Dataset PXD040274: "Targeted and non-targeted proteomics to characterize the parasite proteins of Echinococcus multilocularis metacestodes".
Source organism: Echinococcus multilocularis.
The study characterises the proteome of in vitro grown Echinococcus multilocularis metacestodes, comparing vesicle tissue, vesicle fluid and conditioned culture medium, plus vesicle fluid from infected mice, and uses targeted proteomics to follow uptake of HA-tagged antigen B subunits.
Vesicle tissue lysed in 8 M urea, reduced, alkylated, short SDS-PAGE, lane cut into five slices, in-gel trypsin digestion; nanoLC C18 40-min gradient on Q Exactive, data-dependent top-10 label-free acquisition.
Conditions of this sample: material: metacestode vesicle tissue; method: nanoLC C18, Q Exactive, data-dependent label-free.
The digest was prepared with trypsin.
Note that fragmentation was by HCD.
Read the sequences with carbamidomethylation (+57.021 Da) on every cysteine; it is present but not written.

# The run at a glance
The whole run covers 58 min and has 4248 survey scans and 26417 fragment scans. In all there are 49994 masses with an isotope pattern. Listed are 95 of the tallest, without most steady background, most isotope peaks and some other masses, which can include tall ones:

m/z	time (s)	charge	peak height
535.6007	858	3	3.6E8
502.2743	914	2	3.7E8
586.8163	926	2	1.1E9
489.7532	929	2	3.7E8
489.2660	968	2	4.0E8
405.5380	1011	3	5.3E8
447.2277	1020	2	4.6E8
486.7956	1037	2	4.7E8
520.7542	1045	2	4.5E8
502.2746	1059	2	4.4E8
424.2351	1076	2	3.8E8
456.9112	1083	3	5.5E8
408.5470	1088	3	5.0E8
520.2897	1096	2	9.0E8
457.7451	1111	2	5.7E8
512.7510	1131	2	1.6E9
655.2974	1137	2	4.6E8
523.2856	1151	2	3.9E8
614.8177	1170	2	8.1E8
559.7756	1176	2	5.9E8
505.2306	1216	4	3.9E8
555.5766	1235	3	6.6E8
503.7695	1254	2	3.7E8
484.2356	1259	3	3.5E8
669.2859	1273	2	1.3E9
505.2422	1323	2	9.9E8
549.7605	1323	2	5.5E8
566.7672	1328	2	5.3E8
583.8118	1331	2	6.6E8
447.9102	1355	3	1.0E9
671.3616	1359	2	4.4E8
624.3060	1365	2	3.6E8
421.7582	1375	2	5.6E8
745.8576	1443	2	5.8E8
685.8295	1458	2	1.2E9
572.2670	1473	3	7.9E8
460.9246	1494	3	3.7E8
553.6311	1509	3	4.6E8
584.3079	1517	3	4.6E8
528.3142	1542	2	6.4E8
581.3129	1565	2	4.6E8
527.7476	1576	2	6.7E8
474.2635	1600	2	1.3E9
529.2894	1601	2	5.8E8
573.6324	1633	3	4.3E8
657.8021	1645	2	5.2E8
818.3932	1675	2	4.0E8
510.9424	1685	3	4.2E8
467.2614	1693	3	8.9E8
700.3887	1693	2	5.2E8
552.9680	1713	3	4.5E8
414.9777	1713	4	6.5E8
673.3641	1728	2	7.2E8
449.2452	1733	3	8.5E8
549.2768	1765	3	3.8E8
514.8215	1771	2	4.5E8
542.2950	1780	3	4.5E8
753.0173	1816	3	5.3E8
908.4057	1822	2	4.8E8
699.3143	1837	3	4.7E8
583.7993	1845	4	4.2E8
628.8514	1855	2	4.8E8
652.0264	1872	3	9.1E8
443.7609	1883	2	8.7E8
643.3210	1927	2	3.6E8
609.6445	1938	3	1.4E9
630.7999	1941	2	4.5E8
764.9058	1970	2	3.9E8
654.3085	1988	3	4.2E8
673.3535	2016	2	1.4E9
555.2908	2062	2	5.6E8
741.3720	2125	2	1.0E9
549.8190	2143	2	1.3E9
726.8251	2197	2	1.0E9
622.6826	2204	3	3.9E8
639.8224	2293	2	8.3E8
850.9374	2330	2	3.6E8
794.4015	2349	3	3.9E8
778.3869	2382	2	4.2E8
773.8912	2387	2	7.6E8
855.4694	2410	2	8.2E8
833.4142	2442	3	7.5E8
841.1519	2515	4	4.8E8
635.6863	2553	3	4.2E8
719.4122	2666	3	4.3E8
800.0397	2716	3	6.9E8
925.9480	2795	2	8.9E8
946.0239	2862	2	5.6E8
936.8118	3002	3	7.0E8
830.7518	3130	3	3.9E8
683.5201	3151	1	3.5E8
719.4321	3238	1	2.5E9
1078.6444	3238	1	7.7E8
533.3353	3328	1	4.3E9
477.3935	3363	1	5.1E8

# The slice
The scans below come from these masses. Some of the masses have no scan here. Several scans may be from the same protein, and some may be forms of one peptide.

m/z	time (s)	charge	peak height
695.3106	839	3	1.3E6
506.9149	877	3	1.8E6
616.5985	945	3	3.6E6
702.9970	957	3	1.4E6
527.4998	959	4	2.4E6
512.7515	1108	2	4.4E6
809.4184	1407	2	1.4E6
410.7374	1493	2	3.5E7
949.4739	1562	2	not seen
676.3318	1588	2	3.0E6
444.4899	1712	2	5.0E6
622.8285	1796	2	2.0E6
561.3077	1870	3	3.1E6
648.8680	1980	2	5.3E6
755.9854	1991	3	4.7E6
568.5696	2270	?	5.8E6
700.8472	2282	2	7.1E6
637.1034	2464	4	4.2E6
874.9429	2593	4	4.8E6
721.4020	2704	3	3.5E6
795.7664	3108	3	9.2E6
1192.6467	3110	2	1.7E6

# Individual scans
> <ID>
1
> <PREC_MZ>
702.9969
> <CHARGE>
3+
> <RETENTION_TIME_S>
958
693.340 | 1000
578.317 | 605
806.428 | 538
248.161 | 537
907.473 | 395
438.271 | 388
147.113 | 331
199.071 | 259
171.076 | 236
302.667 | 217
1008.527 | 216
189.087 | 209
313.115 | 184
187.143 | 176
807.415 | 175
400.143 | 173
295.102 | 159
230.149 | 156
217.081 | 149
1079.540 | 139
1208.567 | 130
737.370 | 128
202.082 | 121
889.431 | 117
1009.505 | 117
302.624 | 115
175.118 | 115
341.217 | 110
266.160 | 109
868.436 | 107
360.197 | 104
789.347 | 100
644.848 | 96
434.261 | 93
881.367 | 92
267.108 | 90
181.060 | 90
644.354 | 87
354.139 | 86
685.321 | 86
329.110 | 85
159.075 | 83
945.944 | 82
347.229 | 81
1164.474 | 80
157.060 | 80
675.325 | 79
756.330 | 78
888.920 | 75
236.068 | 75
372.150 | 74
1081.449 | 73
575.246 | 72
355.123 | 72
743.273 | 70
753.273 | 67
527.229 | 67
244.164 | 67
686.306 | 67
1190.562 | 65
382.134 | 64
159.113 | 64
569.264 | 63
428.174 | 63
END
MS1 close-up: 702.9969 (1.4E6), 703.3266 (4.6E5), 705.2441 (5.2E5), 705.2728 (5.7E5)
Proposed sequence: ESNSSEHKEATTLDGSSVTK
Confidence: almost certain, 99%
Protein: RAN binding protein 3 (EmuJ_000456600, A0A068Y569)
Assigned peaks: 147.113: y1; 189.087: a2; 199.071: b2-H2O; 202.082: int(SN); 217.081: b2; 230.149: y2-H2O; 248.161: y2; 266.160: int(HK); 267.108: int(EH); 313.115: b3-H2O; 347.229: y3; 354.139: int(SEH); 400.143: b4-H2O; 434.261: y4; 578.317: y6; 675.325: y7-H2O; 693.340: y7; 737.370: y14 2+; 753.273: b7-H2O; 756.330: b14-H2O 2+; 806.428: y8; 881.367: b8-H2O; 888.920: y17 2+; 907.473: y9; 945.944: y18 2+; 1008.527: y10; 1079.540: y11; 1081.449: b10-H2O

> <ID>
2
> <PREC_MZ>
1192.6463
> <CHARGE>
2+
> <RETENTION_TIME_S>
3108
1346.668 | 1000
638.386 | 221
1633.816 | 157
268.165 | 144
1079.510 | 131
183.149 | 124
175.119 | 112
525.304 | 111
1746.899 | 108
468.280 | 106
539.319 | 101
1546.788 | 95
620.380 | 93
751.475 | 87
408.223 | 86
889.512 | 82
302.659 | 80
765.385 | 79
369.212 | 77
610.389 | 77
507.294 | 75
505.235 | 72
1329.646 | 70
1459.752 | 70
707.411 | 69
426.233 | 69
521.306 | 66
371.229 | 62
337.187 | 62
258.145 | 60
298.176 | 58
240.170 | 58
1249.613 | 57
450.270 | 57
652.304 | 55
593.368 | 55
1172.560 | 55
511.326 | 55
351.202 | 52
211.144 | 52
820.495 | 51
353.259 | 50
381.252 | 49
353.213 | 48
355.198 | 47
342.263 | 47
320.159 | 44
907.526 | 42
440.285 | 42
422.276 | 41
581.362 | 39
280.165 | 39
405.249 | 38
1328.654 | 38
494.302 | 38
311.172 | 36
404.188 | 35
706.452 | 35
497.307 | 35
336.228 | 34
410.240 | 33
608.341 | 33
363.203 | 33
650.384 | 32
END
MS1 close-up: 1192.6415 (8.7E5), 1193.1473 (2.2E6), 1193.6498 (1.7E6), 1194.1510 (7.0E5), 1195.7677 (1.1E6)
Proposed sequence: IGPLSAVLSSIPGLGQELFTNDR
Confidence: almost certain, 99%
Protein: Signal recognition particle 54 kDa protein (EmuJ_000163100, A0A087W017)
Assigned peaks: 175.119: y1; 183.149: int(PL-CO); 211.144: int(PL); 240.170: a3; 258.145: int(SAV); 268.165: b3; 280.165: int(PLS-H2O); 298.176: int(PLS); 355.198: int(GPLS); 369.212: int(PLSA); 371.229: int(LSAV); 381.252: b4; 404.188: y3; 440.285: a5; 450.270: b5-H2O; 468.280: b5; 505.235: y4; 511.326: a6; 521.306: b6-H2O; 539.319: b6; 581.362: int(PLSAVL); 610.389: a7; 620.380: b7-H2O; 638.386: b7; 652.304: y5; 751.475: b8; 765.385: y6; 820.495: b9-H2O; 907.526: b10-H2O; 1079.510: y9; 1249.613: y11; 1328.654: y12-H2O; 1329.646: y12-NH3; 1346.668: y12; 1459.752: y13; 1546.788: y14; 1633.816: y15; 1746.899: y16

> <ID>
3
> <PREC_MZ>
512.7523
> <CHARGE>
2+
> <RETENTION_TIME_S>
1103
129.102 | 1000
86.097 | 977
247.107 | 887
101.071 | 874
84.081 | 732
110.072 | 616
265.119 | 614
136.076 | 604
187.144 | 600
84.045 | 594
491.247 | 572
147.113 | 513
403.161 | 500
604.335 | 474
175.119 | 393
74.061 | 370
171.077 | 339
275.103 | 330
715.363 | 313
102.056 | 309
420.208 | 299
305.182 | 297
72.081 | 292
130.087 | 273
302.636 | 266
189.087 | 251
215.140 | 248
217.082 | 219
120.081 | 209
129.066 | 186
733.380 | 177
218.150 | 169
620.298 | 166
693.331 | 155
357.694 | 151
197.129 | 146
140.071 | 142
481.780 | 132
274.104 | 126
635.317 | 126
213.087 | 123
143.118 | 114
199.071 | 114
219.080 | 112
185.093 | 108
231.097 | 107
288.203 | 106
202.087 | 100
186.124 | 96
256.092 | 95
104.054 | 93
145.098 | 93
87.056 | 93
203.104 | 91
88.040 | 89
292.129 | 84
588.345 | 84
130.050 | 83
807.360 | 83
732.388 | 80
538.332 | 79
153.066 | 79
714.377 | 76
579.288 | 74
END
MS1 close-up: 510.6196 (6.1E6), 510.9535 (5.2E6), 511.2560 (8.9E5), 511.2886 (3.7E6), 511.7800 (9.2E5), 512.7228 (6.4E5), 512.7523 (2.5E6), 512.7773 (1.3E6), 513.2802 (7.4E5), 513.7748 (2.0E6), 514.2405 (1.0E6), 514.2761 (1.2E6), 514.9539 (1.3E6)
Proposed sequence: EYQLADSAK
Confidence: almost certain, 99%
Protein: Guanine nucleotide-binding protein subunit alpha (EmuJ_000305900, A0A068XV66)
Assigned peaks: 84.045: imm E-H2O; 84.081: imm K-NH3; 86.097: imm L/I; 88.040: imm D; 101.071: imm Q; 102.056: a1; 129.102: y1-H2O; 130.087: y1-NH3; 136.076: imm Y; 147.113: y1; 218.150: y2; 256.092: int(ADS-H2O); 265.119: a2; 274.104: int(ADS); 275.103: b2-H2O; 305.182: y3; 357.694: y7-H2O 2+; 403.161: b3-H2O; 420.208: y4; 491.247: y5; 604.335: y6; 714.377: y7-H2O; 715.363: y7-NH3; 732.388: y7; 807.360: b7

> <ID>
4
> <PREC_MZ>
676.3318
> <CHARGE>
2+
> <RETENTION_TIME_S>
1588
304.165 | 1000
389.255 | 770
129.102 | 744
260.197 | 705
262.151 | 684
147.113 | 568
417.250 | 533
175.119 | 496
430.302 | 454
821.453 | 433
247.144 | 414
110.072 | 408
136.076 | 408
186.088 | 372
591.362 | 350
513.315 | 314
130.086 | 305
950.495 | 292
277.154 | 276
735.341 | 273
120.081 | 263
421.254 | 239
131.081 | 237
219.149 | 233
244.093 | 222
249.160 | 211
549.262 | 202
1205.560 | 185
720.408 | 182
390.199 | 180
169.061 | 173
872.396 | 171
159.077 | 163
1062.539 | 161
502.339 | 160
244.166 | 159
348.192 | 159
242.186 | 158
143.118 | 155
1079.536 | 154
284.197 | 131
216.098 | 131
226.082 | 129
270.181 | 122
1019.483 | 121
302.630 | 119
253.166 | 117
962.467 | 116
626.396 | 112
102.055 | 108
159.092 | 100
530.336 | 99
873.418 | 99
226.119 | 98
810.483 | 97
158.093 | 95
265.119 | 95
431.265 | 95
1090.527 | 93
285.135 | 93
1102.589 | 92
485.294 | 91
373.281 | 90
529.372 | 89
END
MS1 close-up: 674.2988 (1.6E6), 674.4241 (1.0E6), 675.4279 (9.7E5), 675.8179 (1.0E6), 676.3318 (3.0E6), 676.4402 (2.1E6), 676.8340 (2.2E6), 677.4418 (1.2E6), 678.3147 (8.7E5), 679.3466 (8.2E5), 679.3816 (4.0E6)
Proposed sequence: SANEETEGIFVR
Confidence: highly likely, 90%
Protein: Leucine rich repeat (EmuJ_000988700, A0A068YC90)
Assigned peaks: 102.055: imm E; 120.081: imm F; 131.081: a2; 158.093: y1-NH3; 159.077: b2; 175.119: y1; 421.254: y3; 591.362: y5; 720.408: y6; 821.453: y7; 950.495: y8; 1079.536: y9

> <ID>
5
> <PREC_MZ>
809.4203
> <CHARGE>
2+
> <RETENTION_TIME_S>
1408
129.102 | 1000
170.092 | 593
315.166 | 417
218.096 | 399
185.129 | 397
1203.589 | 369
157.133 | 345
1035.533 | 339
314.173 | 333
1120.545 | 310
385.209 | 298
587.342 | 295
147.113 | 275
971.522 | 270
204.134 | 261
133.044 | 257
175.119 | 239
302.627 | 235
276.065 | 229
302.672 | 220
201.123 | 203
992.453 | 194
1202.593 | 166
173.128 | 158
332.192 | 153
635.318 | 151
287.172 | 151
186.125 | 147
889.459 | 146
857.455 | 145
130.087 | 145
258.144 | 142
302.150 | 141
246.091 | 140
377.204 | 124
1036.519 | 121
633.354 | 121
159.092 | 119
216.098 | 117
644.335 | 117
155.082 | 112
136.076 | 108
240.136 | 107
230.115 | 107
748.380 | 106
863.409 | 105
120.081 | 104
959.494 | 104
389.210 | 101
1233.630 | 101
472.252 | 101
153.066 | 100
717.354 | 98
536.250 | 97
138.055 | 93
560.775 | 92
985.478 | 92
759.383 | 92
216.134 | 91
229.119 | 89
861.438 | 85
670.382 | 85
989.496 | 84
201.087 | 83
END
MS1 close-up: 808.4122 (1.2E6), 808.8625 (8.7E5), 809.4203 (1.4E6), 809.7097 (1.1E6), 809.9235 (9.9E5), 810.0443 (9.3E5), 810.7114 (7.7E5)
Proposed sequence: ALEALKEDDTSLQGK
Confidence: almost certain, 99%
Protein: U3 small nucleolar RNA associated protein 14 (EmuJ_001175600, A0A068Y106)
Assigned peaks: 129.102: y1-H2O; 130.087: y1-NH3; 147.113: y1; 157.133: a2; 185.129: b2; 186.125: y2-H2O; 204.134: y2; 314.173: b3; 315.166: y3-NH3; 332.192: y3; 385.209: b4; 560.775: y10 2+; 633.354: y6; 635.318: b12-NH3 2+; 717.354: y13 2+; 748.380: y7; 863.409: y8; 985.478: b9; 992.453: y9; 1120.545: y10; 1233.630: y11

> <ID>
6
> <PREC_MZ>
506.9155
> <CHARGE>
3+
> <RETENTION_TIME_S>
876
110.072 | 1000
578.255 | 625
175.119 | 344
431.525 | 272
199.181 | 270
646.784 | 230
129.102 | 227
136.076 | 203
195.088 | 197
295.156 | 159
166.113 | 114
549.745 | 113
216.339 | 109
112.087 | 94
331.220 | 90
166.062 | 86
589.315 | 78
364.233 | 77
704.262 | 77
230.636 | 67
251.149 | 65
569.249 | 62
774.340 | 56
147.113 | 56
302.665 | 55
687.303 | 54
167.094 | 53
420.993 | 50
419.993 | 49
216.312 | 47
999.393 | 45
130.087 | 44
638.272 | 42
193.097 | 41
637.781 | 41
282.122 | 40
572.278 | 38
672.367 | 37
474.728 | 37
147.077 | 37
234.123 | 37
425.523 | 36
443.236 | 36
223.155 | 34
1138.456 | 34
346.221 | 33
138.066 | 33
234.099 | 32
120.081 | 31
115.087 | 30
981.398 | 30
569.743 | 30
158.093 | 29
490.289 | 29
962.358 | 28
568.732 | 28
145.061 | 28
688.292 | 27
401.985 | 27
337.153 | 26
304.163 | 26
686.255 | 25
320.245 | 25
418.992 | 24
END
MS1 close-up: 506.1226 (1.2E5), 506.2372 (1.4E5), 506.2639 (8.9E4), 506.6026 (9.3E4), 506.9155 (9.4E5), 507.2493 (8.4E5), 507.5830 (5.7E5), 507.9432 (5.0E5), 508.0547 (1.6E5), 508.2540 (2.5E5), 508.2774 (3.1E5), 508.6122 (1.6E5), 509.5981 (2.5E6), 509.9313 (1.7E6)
Proposed sequence: IIHGSGYSDEERR
Confidence: almost certain, 99%
Protein: Guanine nucleotide-binding protein subunit alpha (EmuJ_000305900, A0A068XV66)
Assigned peaks: 110.072: imm H; 112.087: imm R-NH3; 136.076: imm Y; 145.061: int(GS); 158.093: y1-NH3; 166.113: y2 2+; 167.094: int(HG-CO); 175.119: y1; 195.088: int(HG); 199.181: a2; 223.155: int(IH-CO); 230.636: y3 2+; 251.149: int(IH); 282.122: int(HGS); 295.156: y4 2+; 331.220: y2; 346.221: b3-H2O; 364.233: b3; 431.525: y11 3+; 443.236: y3-NH3; 549.745: y9 2+; 569.249: y10-H2O 2+; 569.743: y10-NH3 2+; 572.278: y4-NH3; 578.255: y10 2+; 637.781: y11-H2O 2+; 638.272: y11-NH3 2+; 646.784: y11 2+; 687.303: y5-NH3; 774.340: y6-NH3

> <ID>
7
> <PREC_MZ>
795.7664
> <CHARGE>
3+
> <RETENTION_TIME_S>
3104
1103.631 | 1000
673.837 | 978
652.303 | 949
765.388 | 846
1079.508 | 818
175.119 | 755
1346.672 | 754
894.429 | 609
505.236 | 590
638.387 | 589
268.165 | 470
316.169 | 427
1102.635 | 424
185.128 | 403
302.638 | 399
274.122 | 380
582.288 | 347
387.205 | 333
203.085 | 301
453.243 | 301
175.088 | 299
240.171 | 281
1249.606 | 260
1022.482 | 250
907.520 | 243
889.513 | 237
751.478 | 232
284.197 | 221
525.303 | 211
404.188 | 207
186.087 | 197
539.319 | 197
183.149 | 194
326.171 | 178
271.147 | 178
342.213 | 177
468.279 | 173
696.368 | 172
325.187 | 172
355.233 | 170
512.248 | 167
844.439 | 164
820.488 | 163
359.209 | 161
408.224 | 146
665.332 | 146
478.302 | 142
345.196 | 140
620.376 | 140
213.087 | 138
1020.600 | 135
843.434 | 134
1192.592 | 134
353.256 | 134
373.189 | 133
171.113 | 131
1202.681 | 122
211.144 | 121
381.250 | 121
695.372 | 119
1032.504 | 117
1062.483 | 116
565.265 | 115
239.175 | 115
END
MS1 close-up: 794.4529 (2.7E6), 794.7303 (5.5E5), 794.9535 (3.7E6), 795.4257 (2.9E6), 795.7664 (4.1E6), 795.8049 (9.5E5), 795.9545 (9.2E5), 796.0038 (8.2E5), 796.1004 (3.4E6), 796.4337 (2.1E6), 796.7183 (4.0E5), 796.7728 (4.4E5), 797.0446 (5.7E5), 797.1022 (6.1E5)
Proposed sequence: IGPLSAVLSSIPGLGQELFTNDR at M+1
Confidence: almost certain, 99%
Protein: Signal recognition particle 54 kDa protein (EmuJ_000163100, A0A087W017)
Assigned peaks: 171.113: b2; 175.119: y1; 183.149: int(PL-CO); 186.087: int(GQ); 211.144: int(PL); 240.171: a3; 268.165: b3; 284.197: int(AVL); 325.187: int(PGLG); 353.256: a4; 381.250: b4; 404.188: y3; 453.243: int(PGLGQ); 468.279: b5; 505.236: y4; 539.319: b6; 582.288: int(PGLGQE); 620.376: b7-H2O; 638.387: b7; 652.303: y5; 673.837: y12 2+; 765.388: y6; 820.488: b9-H2O; 894.429: y7; 907.520: b10-H2O; 1020.600: b11-H2O; 1022.482: y8; 1062.483: y9-NH3; 1079.508: y9; 1192.592: y10; 1249.606: y11; 1346.672: y12

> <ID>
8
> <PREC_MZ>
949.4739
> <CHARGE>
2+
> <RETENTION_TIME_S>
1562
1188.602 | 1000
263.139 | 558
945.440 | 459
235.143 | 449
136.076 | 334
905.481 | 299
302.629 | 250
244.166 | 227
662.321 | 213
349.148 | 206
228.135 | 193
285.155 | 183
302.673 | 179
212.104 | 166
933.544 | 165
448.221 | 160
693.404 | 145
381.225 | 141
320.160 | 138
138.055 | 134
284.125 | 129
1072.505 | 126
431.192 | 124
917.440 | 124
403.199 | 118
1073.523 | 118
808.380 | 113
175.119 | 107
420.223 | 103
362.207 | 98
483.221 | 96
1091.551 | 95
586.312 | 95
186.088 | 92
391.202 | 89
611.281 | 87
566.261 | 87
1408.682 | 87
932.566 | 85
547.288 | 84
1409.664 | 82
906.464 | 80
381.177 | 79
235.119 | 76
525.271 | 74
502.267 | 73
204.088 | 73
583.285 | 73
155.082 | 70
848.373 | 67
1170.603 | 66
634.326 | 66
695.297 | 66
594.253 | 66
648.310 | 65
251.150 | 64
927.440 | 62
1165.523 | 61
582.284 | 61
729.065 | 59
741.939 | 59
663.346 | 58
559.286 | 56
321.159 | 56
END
Proposed sequence: VYVQGYPGEPDAQLHPK
Confidence: almost certain, 99%
Protein: Aminoacyl tRNA synthase complex interacting (EmuJ_001100200, A0A068YIZ3)
Assigned peaks: 136.076: imm Y; 155.082: int(PG); 186.088: int(QG); 228.135: int(VQ); 235.119: int(HP); 235.143: a2; 244.166: y2; 251.150: int(LH); 263.139: b2; 284.125: int(PGE); 285.155: int(VQG); 349.148: int(QGY); 362.207: b3; 381.177: int(PGEP); 381.225: y3; 448.221: int(YVQG); 547.288: b5; 662.321: int(PDAQLH); 693.404: y6; 905.481: y8; 1072.505: b10-H2O; 1091.551: y10; 1188.602: y11; 1408.682: y13

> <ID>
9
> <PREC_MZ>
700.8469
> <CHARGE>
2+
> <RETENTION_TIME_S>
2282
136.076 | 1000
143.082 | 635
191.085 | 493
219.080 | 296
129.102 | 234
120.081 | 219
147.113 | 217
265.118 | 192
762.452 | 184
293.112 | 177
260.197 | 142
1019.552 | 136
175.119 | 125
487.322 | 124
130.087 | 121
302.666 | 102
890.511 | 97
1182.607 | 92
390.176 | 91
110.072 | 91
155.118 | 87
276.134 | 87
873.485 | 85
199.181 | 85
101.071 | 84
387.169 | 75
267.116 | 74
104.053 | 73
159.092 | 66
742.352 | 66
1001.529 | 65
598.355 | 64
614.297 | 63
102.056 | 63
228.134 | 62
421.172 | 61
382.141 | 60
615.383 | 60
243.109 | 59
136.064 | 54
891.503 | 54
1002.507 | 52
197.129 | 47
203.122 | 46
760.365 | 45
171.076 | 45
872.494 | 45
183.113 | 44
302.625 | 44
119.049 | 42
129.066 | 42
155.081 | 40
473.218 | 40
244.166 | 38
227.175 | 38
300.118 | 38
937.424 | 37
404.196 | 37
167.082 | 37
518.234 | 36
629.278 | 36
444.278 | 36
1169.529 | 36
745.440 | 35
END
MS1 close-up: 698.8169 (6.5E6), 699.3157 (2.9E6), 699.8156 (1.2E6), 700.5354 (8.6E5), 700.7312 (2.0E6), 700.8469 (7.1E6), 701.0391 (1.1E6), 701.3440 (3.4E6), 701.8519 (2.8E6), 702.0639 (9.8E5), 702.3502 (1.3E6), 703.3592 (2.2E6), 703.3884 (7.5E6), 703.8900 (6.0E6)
Proposed sequence: SMYEQFQNILK
Confidence: almost certain, 99%
Protein: Signal recognition particle 54 kDa protein (EmuJ_000163100, A0A087W017)
Assigned peaks: 101.071: imm Q; 102.056: imm E; 104.053: imm M; 120.081: imm F; 129.102: y1-H2O; 130.087: y1-NH3; 136.076: imm Y; 147.113: y1; 191.085: a2; 199.181: int(IL-CO); 219.080: b2; 227.175: int(IL); 228.134: int(NI); 243.109: int(QN); 260.197: y2; 265.118: int(YE-CO); 276.134: int(QF); 293.112: int(YE); 382.141: b3; 390.176: int(FQN); 404.196: int(QFQ); 421.172: int(YEQ); 487.322: y4; 518.234: int(QFQN); 598.355: y5-NH3; 615.383: y5; 762.452: y6; 873.485: y7-NH3; 890.511: y7; 1019.552: y8; 1182.607: y9

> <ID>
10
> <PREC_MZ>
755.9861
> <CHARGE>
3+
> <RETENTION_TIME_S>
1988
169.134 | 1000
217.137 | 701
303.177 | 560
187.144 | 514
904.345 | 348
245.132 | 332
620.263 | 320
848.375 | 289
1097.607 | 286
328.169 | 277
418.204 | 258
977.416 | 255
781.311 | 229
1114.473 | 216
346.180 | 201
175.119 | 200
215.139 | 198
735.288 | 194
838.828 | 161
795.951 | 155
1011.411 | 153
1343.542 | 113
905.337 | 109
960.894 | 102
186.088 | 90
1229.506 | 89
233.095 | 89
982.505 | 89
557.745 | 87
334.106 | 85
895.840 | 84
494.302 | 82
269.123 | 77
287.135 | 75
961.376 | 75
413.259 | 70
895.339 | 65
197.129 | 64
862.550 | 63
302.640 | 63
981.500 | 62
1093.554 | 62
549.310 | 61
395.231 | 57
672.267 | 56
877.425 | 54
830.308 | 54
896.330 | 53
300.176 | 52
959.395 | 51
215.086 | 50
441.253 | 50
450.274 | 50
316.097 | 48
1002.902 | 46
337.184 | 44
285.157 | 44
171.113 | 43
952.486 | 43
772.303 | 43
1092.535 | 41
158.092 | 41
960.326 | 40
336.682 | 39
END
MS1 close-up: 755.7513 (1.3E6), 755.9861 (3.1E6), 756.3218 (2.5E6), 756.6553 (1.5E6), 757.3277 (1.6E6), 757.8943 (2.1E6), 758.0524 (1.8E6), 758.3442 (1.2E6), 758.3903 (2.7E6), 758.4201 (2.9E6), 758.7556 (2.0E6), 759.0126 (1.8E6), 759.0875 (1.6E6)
Proposed sequence: LMTIMDSMNDHELDSDDGAR
Confidence: almost certain, 99%
Protein: Signal recognition particle 54 kDa protein (EmuJ_000163100, A0A087W017)
Assigned peaks: 158.092: y1-NH3; 175.119: y1; 187.144: int(TI-CO); 197.129: int(TI-H2O); 215.086: int(MT-H2O); 215.139: int(TI); 217.137: a2; 233.095: int(MT); 245.132: b2; 303.177: y3; 316.097: int(MDS-H2O); 328.169: b3-H2O; 334.106: int(MDS); 346.180: b3; 418.204: y4; 441.253: b4-H2O; 557.745: y10 2+; 620.263: y6; 735.288: y7; 772.303: y14-H2O 2+; 781.311: y14 2+; 830.308: y15-NH3 2+; 838.828: y15 2+; 848.375: y8; 895.339: y16-H2O 2+; 895.840: y16-NH3 2+; 904.345: y16 2+; 960.894: y17 2+; 977.416: y9; 1002.902: y18-NH3 2+; 1011.411: y18 2+; 1114.473: y10; 1229.506: y11; 1343.542: y12

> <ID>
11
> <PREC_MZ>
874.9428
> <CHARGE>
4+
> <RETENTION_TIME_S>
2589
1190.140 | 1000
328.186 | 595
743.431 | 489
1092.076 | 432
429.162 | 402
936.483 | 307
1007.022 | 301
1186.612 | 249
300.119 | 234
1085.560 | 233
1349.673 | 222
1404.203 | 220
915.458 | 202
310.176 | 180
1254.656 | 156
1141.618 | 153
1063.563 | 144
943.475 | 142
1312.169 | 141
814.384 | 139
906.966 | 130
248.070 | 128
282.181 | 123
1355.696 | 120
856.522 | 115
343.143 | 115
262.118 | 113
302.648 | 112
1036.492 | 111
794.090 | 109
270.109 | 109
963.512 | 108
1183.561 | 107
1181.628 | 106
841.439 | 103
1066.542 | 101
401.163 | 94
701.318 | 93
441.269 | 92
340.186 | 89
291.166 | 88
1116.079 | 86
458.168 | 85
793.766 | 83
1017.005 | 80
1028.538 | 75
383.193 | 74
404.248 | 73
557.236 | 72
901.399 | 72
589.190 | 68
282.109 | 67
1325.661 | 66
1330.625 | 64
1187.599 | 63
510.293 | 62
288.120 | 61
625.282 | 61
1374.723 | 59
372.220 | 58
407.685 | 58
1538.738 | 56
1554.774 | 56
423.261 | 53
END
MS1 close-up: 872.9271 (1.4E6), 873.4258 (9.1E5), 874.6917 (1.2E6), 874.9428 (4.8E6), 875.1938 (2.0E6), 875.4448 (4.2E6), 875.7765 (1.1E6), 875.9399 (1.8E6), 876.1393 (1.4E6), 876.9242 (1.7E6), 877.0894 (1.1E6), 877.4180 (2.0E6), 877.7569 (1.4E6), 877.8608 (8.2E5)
Proposed sequence: EVVISCPSDEPVGLSLMSLRPTLLSPAHSCSR at M+2
Confidence: almost certain, 99%
Protein: Leucine rich repeat (EmuJ_000988700, A0A068YC90)
Assigned peaks: 248.070: int(SC); 282.109: int(PSD-H2O); 300.119: int(PSD); 310.176: b3-H2O; 328.186: b3; 383.193: int(EPVG); 407.685: y7 2+; 423.261: b4-H2O; 429.162: int(PSDE); 441.269: b4; 510.293: b5-H2O; 625.282: int(PSDEPV); 793.766: y22 3+; 841.439: y15 2+; 901.399: y8; 906.966: y16 2+; 936.483: y26 3+; 963.512: y17 2+; 1007.022: y18 2+; 1063.563: y19 2+; 1085.560: b20 2+; 1092.076: y20 2+; 1141.618: y21 2+; 1181.628: y22-NH3 2+; 1190.140: y22 2+; 1254.656: y23 2+; 1312.169: y24 2+; 1325.661: y12; 1355.696: y25 2+; 1404.203: y26 2+

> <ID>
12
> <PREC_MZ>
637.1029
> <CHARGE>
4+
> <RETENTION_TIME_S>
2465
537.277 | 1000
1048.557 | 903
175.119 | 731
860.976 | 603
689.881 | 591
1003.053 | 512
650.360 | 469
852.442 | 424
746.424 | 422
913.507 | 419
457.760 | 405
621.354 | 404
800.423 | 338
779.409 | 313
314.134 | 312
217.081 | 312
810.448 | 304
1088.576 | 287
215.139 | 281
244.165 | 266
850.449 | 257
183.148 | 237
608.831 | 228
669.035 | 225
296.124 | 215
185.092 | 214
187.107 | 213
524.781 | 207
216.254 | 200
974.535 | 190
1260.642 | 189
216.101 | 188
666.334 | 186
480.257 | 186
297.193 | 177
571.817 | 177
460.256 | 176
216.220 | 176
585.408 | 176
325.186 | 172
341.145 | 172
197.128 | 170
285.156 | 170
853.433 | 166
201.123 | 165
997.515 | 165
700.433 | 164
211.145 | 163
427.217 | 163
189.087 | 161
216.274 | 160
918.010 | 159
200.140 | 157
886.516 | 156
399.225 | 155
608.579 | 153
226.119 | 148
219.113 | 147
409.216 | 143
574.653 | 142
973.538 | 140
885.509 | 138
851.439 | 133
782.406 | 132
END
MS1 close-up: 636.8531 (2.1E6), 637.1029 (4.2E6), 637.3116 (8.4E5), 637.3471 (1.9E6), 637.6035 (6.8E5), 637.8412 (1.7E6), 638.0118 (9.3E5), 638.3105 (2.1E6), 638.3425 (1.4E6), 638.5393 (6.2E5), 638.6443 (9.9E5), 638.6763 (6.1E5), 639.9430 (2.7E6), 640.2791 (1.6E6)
Proposed sequence: IPSEIGNLTQLHVLDLAGNRLDR at M+1
Confidence: almost certain, 99%
Protein: Leucine rich repeat (EmuJ_000988700, A0A068YC90)
Assigned peaks: 175.119: y1; 183.148: a2; 211.145: b2; 285.156: int(IGN); 296.124: int(PSE-H2O); 314.134: int(PSE); 399.225: a4; 427.217: b4; 457.760: y8 2+; 460.256: y12 3+; 480.257: int(TQLH); 571.817: y10 2+; 608.579: y22 4+; 608.831: y22 4+ isotope; 621.354: y11 2+; 669.035: y18 3+; 689.881: y12 2+; 746.424: y13 2+; 810.448: y14 2+; 860.976: y15 2+; 974.535: y17 2+; 1003.053: y18 2+

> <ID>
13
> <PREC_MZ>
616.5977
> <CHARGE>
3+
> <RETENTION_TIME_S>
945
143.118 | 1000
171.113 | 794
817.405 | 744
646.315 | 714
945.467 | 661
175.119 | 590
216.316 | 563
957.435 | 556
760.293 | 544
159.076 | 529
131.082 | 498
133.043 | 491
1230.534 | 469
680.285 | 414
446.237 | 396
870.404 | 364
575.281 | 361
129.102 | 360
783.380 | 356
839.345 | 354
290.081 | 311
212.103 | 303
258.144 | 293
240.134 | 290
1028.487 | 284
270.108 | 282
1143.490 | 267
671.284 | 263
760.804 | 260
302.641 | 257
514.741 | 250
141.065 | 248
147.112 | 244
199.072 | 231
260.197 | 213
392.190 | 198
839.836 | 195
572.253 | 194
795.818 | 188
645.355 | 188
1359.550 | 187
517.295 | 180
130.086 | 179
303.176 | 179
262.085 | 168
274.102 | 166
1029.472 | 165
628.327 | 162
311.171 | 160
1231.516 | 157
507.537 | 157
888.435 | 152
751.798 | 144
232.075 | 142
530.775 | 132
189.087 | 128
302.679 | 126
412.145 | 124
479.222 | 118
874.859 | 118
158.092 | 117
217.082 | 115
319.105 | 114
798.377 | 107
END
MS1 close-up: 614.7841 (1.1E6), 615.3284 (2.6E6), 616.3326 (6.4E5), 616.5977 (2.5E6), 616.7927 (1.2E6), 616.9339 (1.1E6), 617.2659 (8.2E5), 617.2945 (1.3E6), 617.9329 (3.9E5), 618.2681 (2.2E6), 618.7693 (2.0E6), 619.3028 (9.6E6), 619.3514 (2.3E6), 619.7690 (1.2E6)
Proposed sequence: VASACESDASSHAEAAER
Confidence: almost certain, 99%
Protein: E3 ubiquitin-protein ligase E3D (EmuJ_000902800, A0A068Y9B5)
Assigned peaks: 131.082: int(AS-CO); 133.043: imm C(cam); 141.065: int(AS-H2O); 143.118: a2; 158.092: y1-NH3; 159.076: int(AS); 171.113: b2; 175.119: y1; 189.087: int(ES-CO); 199.072: int(ES-H2O); 217.082: int(ES); 232.075: int(AC); 240.134: b3-H2O; 258.144: b3; 262.085: int(CE-CO); 274.102: int(SDA); 290.081: int(CE); 311.171: b4-H2O; 319.105: int(SAC); 392.190: y7 2+; 446.237: y4; 479.222: y9 2+; 514.741: y10 2+; 572.253: y11 2+; 575.281: y5; 646.315: y6; 671.284: y13-H2O 2+; 680.285: y13 2+; 751.798: y14-NH3 2+; 783.380: y7; 795.818: y15 2+; 839.345: y16 2+; 870.404: y8; 874.859: y17 2+; 957.435: y9; 1028.487: y10; 1143.490: y11; 1230.534: y12

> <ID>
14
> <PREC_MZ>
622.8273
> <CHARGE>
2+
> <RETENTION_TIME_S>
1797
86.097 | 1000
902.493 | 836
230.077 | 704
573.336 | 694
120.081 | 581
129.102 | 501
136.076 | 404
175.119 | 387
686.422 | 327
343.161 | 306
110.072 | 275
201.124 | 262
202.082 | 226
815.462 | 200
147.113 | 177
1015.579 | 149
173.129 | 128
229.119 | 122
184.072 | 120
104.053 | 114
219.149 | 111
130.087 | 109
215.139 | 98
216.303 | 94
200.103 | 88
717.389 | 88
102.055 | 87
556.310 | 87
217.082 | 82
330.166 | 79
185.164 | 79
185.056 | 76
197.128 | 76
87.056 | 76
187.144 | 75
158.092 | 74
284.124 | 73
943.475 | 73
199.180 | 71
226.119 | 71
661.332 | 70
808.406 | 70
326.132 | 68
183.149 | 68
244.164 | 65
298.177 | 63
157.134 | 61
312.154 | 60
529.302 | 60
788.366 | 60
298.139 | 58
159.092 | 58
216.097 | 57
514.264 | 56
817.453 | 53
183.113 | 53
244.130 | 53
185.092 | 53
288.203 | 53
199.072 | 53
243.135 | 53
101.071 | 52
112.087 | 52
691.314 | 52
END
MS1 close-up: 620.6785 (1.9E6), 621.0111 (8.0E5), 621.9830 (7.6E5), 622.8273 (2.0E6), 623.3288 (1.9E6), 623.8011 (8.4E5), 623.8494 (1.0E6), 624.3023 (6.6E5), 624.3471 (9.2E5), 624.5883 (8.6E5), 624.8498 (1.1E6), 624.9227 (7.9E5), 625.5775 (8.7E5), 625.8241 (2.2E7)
Proposed sequence: NDISELPTSLR
Confidence: almost certain, 99%
Protein: Leucine rich repeat (EmuJ_000988700, A0A068YC90)
Assigned peaks: 86.097: imm L/I; 87.056: a1; 102.055: imm E; 112.087: imm R-NH3; 158.092: y1-NH3; 173.129: int(IS-CO); 175.119: y1; 183.113: int(IS-H2O); 199.072: int(SE-H2O); 201.124: int(IS); 202.082: a2; 215.139: int(EL-CO); 217.082: int(SE); 229.119: int(DI); 230.077: b2; 243.135: int(EL); 288.203: y2; 312.154: int(ISE-H2O); 326.132: b3-NH3; 330.166: int(ISE); 343.161: b3; 556.310: y5-NH3; 573.336: y5; 686.422: y6; 815.462: y7; 902.493: y8; 1015.579: y9

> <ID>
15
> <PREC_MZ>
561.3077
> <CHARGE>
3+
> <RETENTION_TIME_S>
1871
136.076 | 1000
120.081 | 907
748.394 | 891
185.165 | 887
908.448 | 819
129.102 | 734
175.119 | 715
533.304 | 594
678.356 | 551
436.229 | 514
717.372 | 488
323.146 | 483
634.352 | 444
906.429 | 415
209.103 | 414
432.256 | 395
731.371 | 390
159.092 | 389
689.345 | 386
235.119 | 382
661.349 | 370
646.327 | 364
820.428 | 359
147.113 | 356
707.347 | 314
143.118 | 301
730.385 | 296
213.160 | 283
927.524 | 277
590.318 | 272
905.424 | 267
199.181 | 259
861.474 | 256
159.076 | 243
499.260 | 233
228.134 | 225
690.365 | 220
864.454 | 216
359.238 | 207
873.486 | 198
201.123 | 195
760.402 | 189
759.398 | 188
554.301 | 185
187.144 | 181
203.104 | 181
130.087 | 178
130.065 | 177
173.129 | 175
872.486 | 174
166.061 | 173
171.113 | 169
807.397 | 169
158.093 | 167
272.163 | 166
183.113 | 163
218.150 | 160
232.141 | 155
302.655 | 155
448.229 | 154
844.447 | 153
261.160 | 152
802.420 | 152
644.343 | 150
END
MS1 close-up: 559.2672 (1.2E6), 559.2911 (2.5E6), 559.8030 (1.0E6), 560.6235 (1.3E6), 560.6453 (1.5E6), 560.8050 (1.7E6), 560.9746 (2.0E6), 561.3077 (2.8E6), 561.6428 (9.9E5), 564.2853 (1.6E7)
Proposed sequence: AHNLPSSLLNTTSLGR at M+1
Confidence: almost certain, 99%
Protein: Leucine rich repeat (EmuJ_000988700, A0A068YC90)
Assigned peaks: 158.093: y1-NH3; 175.119: y1; 209.103: b2; 232.141: y2; 323.146: b3; 432.256: y4; 436.229: b4; 533.304: y5; 634.352: y6; 707.347: b7; 730.385: y7-H2O; 731.371: y7-NH3; 748.394: y7; 802.420: b8-H2O; 820.428: b8; 844.447: y8-NH3; 861.474: y8

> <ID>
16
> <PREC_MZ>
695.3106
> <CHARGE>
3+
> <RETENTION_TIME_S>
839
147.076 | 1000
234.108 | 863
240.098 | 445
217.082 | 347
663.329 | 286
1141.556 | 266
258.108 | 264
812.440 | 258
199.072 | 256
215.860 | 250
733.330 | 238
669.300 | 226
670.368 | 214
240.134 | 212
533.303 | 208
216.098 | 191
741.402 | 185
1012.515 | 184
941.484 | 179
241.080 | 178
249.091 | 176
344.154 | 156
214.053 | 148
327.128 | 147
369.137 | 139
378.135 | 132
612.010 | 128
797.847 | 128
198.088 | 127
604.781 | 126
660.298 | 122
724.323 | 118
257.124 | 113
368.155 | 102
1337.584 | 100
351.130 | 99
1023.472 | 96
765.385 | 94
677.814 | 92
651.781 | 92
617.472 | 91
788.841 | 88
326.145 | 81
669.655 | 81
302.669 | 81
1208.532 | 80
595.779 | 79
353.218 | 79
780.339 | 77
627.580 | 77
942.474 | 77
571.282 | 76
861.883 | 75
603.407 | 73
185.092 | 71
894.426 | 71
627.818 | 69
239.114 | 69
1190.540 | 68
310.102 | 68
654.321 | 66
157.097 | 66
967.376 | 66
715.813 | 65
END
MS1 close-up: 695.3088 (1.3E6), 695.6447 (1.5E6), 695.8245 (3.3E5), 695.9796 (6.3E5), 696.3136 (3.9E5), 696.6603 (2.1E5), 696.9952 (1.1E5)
Proposed sequence: EKLQEHEEGQEQEQQSQ
Confidence: almost certain, 99%
Protein: 1-acylglycerol-3-phosphate O-acyltransferase (EmuJ_000234000, A0A087W1R3)
Assigned peaks: 147.076: y1; 216.098: y2-H2O; 217.082: y2-NH3; 234.108: y2; 240.098: int(QE-H2O); 240.134: b2-H2O; 257.124: int(QQ); 258.108: int(QE); 344.154: y3-H2O; 353.218: b3-H2O; 595.779: b10-H2O 2+; 604.781: b10 2+; 660.298: b11-H2O 2+; 669.300: b11 2+; 724.323: b12-H2O 2+; 733.330: b12 2+; 765.385: b6; 788.841: b13-H2O 2+; 797.847: b13 2+; 861.883: b14 2+; 894.426: b7; 1023.472: b8; 1190.540: b10-H2O; 1208.532: b10; 1337.584: b11
Probable co-eluting peptide: TM[Oxidation]EAEAAHGTVTR/2 at m/z 695.32, with 249.091: b2; 533.303: y5; 741.402: y7; 812.440: y8; 941.484: y9; 1012.515: y10; 1141.556: y11

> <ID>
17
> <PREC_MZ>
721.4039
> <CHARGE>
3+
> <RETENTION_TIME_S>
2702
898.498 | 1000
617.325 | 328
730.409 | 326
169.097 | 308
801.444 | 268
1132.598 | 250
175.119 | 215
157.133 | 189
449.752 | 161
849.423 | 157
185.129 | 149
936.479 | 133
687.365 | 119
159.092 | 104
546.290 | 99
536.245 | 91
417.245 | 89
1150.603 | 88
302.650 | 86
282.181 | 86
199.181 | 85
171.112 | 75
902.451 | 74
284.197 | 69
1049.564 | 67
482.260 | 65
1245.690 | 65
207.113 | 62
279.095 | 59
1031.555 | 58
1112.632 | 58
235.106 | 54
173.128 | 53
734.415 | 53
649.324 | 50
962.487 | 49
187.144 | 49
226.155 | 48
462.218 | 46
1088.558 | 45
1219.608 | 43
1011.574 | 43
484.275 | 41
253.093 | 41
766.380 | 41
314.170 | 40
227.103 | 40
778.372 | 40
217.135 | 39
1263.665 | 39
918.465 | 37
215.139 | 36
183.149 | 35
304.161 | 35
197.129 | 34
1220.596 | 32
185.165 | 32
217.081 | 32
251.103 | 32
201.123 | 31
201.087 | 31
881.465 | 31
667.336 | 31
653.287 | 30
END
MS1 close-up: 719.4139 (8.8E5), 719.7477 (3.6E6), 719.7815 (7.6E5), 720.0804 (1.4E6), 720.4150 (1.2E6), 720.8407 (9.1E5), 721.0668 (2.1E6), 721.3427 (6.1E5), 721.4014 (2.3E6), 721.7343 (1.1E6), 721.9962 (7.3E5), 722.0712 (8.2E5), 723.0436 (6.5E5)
Proposed sequence: no reliable match

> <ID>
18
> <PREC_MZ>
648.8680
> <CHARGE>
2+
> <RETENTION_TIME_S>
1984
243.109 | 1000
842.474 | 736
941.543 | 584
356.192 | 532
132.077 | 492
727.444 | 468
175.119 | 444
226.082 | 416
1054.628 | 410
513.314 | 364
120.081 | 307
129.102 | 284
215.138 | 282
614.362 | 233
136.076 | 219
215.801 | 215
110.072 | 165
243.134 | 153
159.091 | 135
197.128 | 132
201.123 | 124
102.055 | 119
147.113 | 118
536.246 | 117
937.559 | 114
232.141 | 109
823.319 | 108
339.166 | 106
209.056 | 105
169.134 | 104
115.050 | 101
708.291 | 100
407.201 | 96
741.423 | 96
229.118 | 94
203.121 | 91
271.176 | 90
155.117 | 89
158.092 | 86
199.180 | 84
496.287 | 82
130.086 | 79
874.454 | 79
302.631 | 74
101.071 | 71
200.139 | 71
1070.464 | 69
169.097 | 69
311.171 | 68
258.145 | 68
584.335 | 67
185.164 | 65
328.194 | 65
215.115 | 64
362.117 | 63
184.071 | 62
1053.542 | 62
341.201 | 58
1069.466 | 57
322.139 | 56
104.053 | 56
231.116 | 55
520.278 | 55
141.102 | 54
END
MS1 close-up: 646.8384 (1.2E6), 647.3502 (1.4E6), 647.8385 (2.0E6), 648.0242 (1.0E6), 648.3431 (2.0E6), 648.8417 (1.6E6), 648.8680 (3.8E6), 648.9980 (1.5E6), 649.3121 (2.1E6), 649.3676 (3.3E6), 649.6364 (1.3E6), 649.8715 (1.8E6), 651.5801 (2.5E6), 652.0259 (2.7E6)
Proposed sequence: NQLVDLTPAIGR
Confidence: almost certain, 99%
Protein: Leucine rich repeat (EmuJ_000988700, A0A068YC90)
Assigned peaks: 101.071: imm Q; 141.102: int(PA-CO); 158.092: y1-NH3; 169.097: int(PA); 175.119: y1; 197.128: int(LT-H2O); 201.123: int(DL-CO); 215.115: a2; 215.138: int(LT); 226.082: b2-NH3; 229.118: int(DL); 232.141: y2; 243.109: b2; 328.194: a3; 339.166: b3-NH3; 356.192: b3; 496.287: y5-NH3; 513.314: y5; 614.362: y6; 727.444: y7; 842.474: y8; 941.543: y9; 1054.628: y10

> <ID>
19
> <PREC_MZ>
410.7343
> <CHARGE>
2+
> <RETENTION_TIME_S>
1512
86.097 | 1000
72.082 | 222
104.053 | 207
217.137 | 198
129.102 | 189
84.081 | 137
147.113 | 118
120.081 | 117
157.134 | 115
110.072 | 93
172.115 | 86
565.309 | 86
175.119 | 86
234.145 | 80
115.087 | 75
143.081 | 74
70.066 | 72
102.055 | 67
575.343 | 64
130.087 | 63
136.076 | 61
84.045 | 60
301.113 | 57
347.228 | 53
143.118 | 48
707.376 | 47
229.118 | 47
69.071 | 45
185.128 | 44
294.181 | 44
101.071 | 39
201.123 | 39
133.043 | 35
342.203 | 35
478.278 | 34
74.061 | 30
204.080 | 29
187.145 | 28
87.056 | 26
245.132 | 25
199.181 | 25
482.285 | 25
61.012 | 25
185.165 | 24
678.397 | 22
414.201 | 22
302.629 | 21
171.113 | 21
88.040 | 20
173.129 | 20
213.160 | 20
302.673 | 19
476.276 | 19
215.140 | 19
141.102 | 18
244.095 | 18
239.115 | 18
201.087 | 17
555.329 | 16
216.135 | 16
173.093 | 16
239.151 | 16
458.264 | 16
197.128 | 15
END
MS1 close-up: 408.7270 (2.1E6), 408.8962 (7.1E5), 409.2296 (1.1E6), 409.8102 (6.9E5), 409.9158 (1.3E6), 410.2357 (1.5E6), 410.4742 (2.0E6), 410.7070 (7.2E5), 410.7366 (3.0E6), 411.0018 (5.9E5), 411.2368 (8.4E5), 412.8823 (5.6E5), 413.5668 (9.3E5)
Proposed sequence: IGDQLFK
Confidence: highly likely, 85%
Close rivals: MLVELSK at M+1 [less likely, 5%]
Protein: Leucine rich repeat (EmuJ_000988700, A0A068YC90)
Assigned peaks (best match): 84.045: imm Q-NH3; 84.081: imm K-NH3; 86.097: imm L/I; 88.040: imm D; 101.071: imm Q; 120.081: imm F; 129.102: y1-H2O; 130.087: y1-NH3; 143.118: a2; 147.113: y1; 171.113: b2; 294.181: y2; 301.113: int(GDQ); 414.201: b4; 707.376: y6

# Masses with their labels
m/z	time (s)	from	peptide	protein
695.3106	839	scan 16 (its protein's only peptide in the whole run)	EKLQEHEEGQEQEQQSQ	1-acylglycerol-3-phosphate O-acyltransferase (A0A087W1R3) (rests on one peptide)
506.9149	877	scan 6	IIHGSGYSDEERR	Guanine nucleotide-binding protein subunit alpha (A0A068XV66)
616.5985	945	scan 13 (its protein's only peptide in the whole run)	VASACESDASSHAEAAER	E3 ubiquitin-protein ligase E3D (A0A068Y9B5) (rests on one peptide)
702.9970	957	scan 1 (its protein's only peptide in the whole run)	ESNSSEHKEATTLDGSSVTK	RAN binding protein 3 (A0A068Y569) (rests on one peptide)
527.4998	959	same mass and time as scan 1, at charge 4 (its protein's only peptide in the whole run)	ESNSSEHKEATTLDGSSVTK	RAN binding protein 3 (A0A068Y569) (rests on one peptide)
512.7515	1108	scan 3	EYQLADSAK	Guanine nucleotide-binding protein subunit alpha (A0A068XV66)
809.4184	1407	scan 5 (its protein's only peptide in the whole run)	ALEALKEDDTSLQGK	U3 small nucleolar RNA associated protein 14 (A0A068Y106) (rests on one peptide)
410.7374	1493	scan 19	IGDQLFK	Leucine rich repeat (A0A068YC90)
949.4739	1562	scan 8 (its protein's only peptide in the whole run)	VYVQGYPGEPDAQLHPK	Aminoacyl tRNA synthase complex interacting (A0A068YIZ3) (rests on one peptide)
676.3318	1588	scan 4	SANEETEGIFVR	Leucine rich repeat (A0A068YC90)
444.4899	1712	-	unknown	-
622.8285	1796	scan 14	NDISELPTSLR	Leucine rich repeat (A0A068YC90)
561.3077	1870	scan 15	AHNLPSSLLNTTSLGR at M+1	Leucine rich repeat (A0A068YC90)
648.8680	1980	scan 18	NQLVDLTPAIGR	Leucine rich repeat (A0A068YC90)
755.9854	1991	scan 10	LMTIMDSMNDHELDSDDGAR	Signal recognition particle 54 kDa protein (A0A087W017)
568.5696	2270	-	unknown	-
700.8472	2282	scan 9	SMYEQFQNILK	Signal recognition particle 54 kDa protein (A0A087W017)
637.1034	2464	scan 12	IPSEIGNLTQLHVLDLAGNRLDR at M+1	Leucine rich repeat (A0A068YC90)
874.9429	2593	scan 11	EVVISCPSDEPVGLSLMSLRPTLLSPAHSCSR at M+2	Leucine rich repeat (A0A068YC90)
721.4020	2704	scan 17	unknown	-
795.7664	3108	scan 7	IGPLSAVLSSIPGLGQELFTNDR at M+1	Signal recognition particle 54 kDa protein (A0A087W017)
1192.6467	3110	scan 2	IGPLSAVLSSIPGLGQELFTNDR	Signal recognition particle 54 kDa protein (A0A087W017)

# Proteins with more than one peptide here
- Scans 2, 7, 9 and 10: 3 peptides of Signal recognition particle 54 kDa protein (EmuJ_000163100, A0A087W017). These scans cover residues 331-364 and 373-392 of its 545 residues.
- Scans 3 and 6: 2 peptides of Guanine nucleotide-binding protein subunit alpha (EmuJ_000305900, A0A068XV66). These scans cover residues 55-67 and 144-152 of its 430 residues.
- Scans 4, 11, 12, 14, 15, 18 and 19: 7 peptides of Leucine rich repeat (EmuJ_000988700, A0A068YC90). These scans cover residues 93-103, 277-288, 351-373, 972-987, 1064-1070, 1244-1275 and 1280-1291 of its 1479 residues.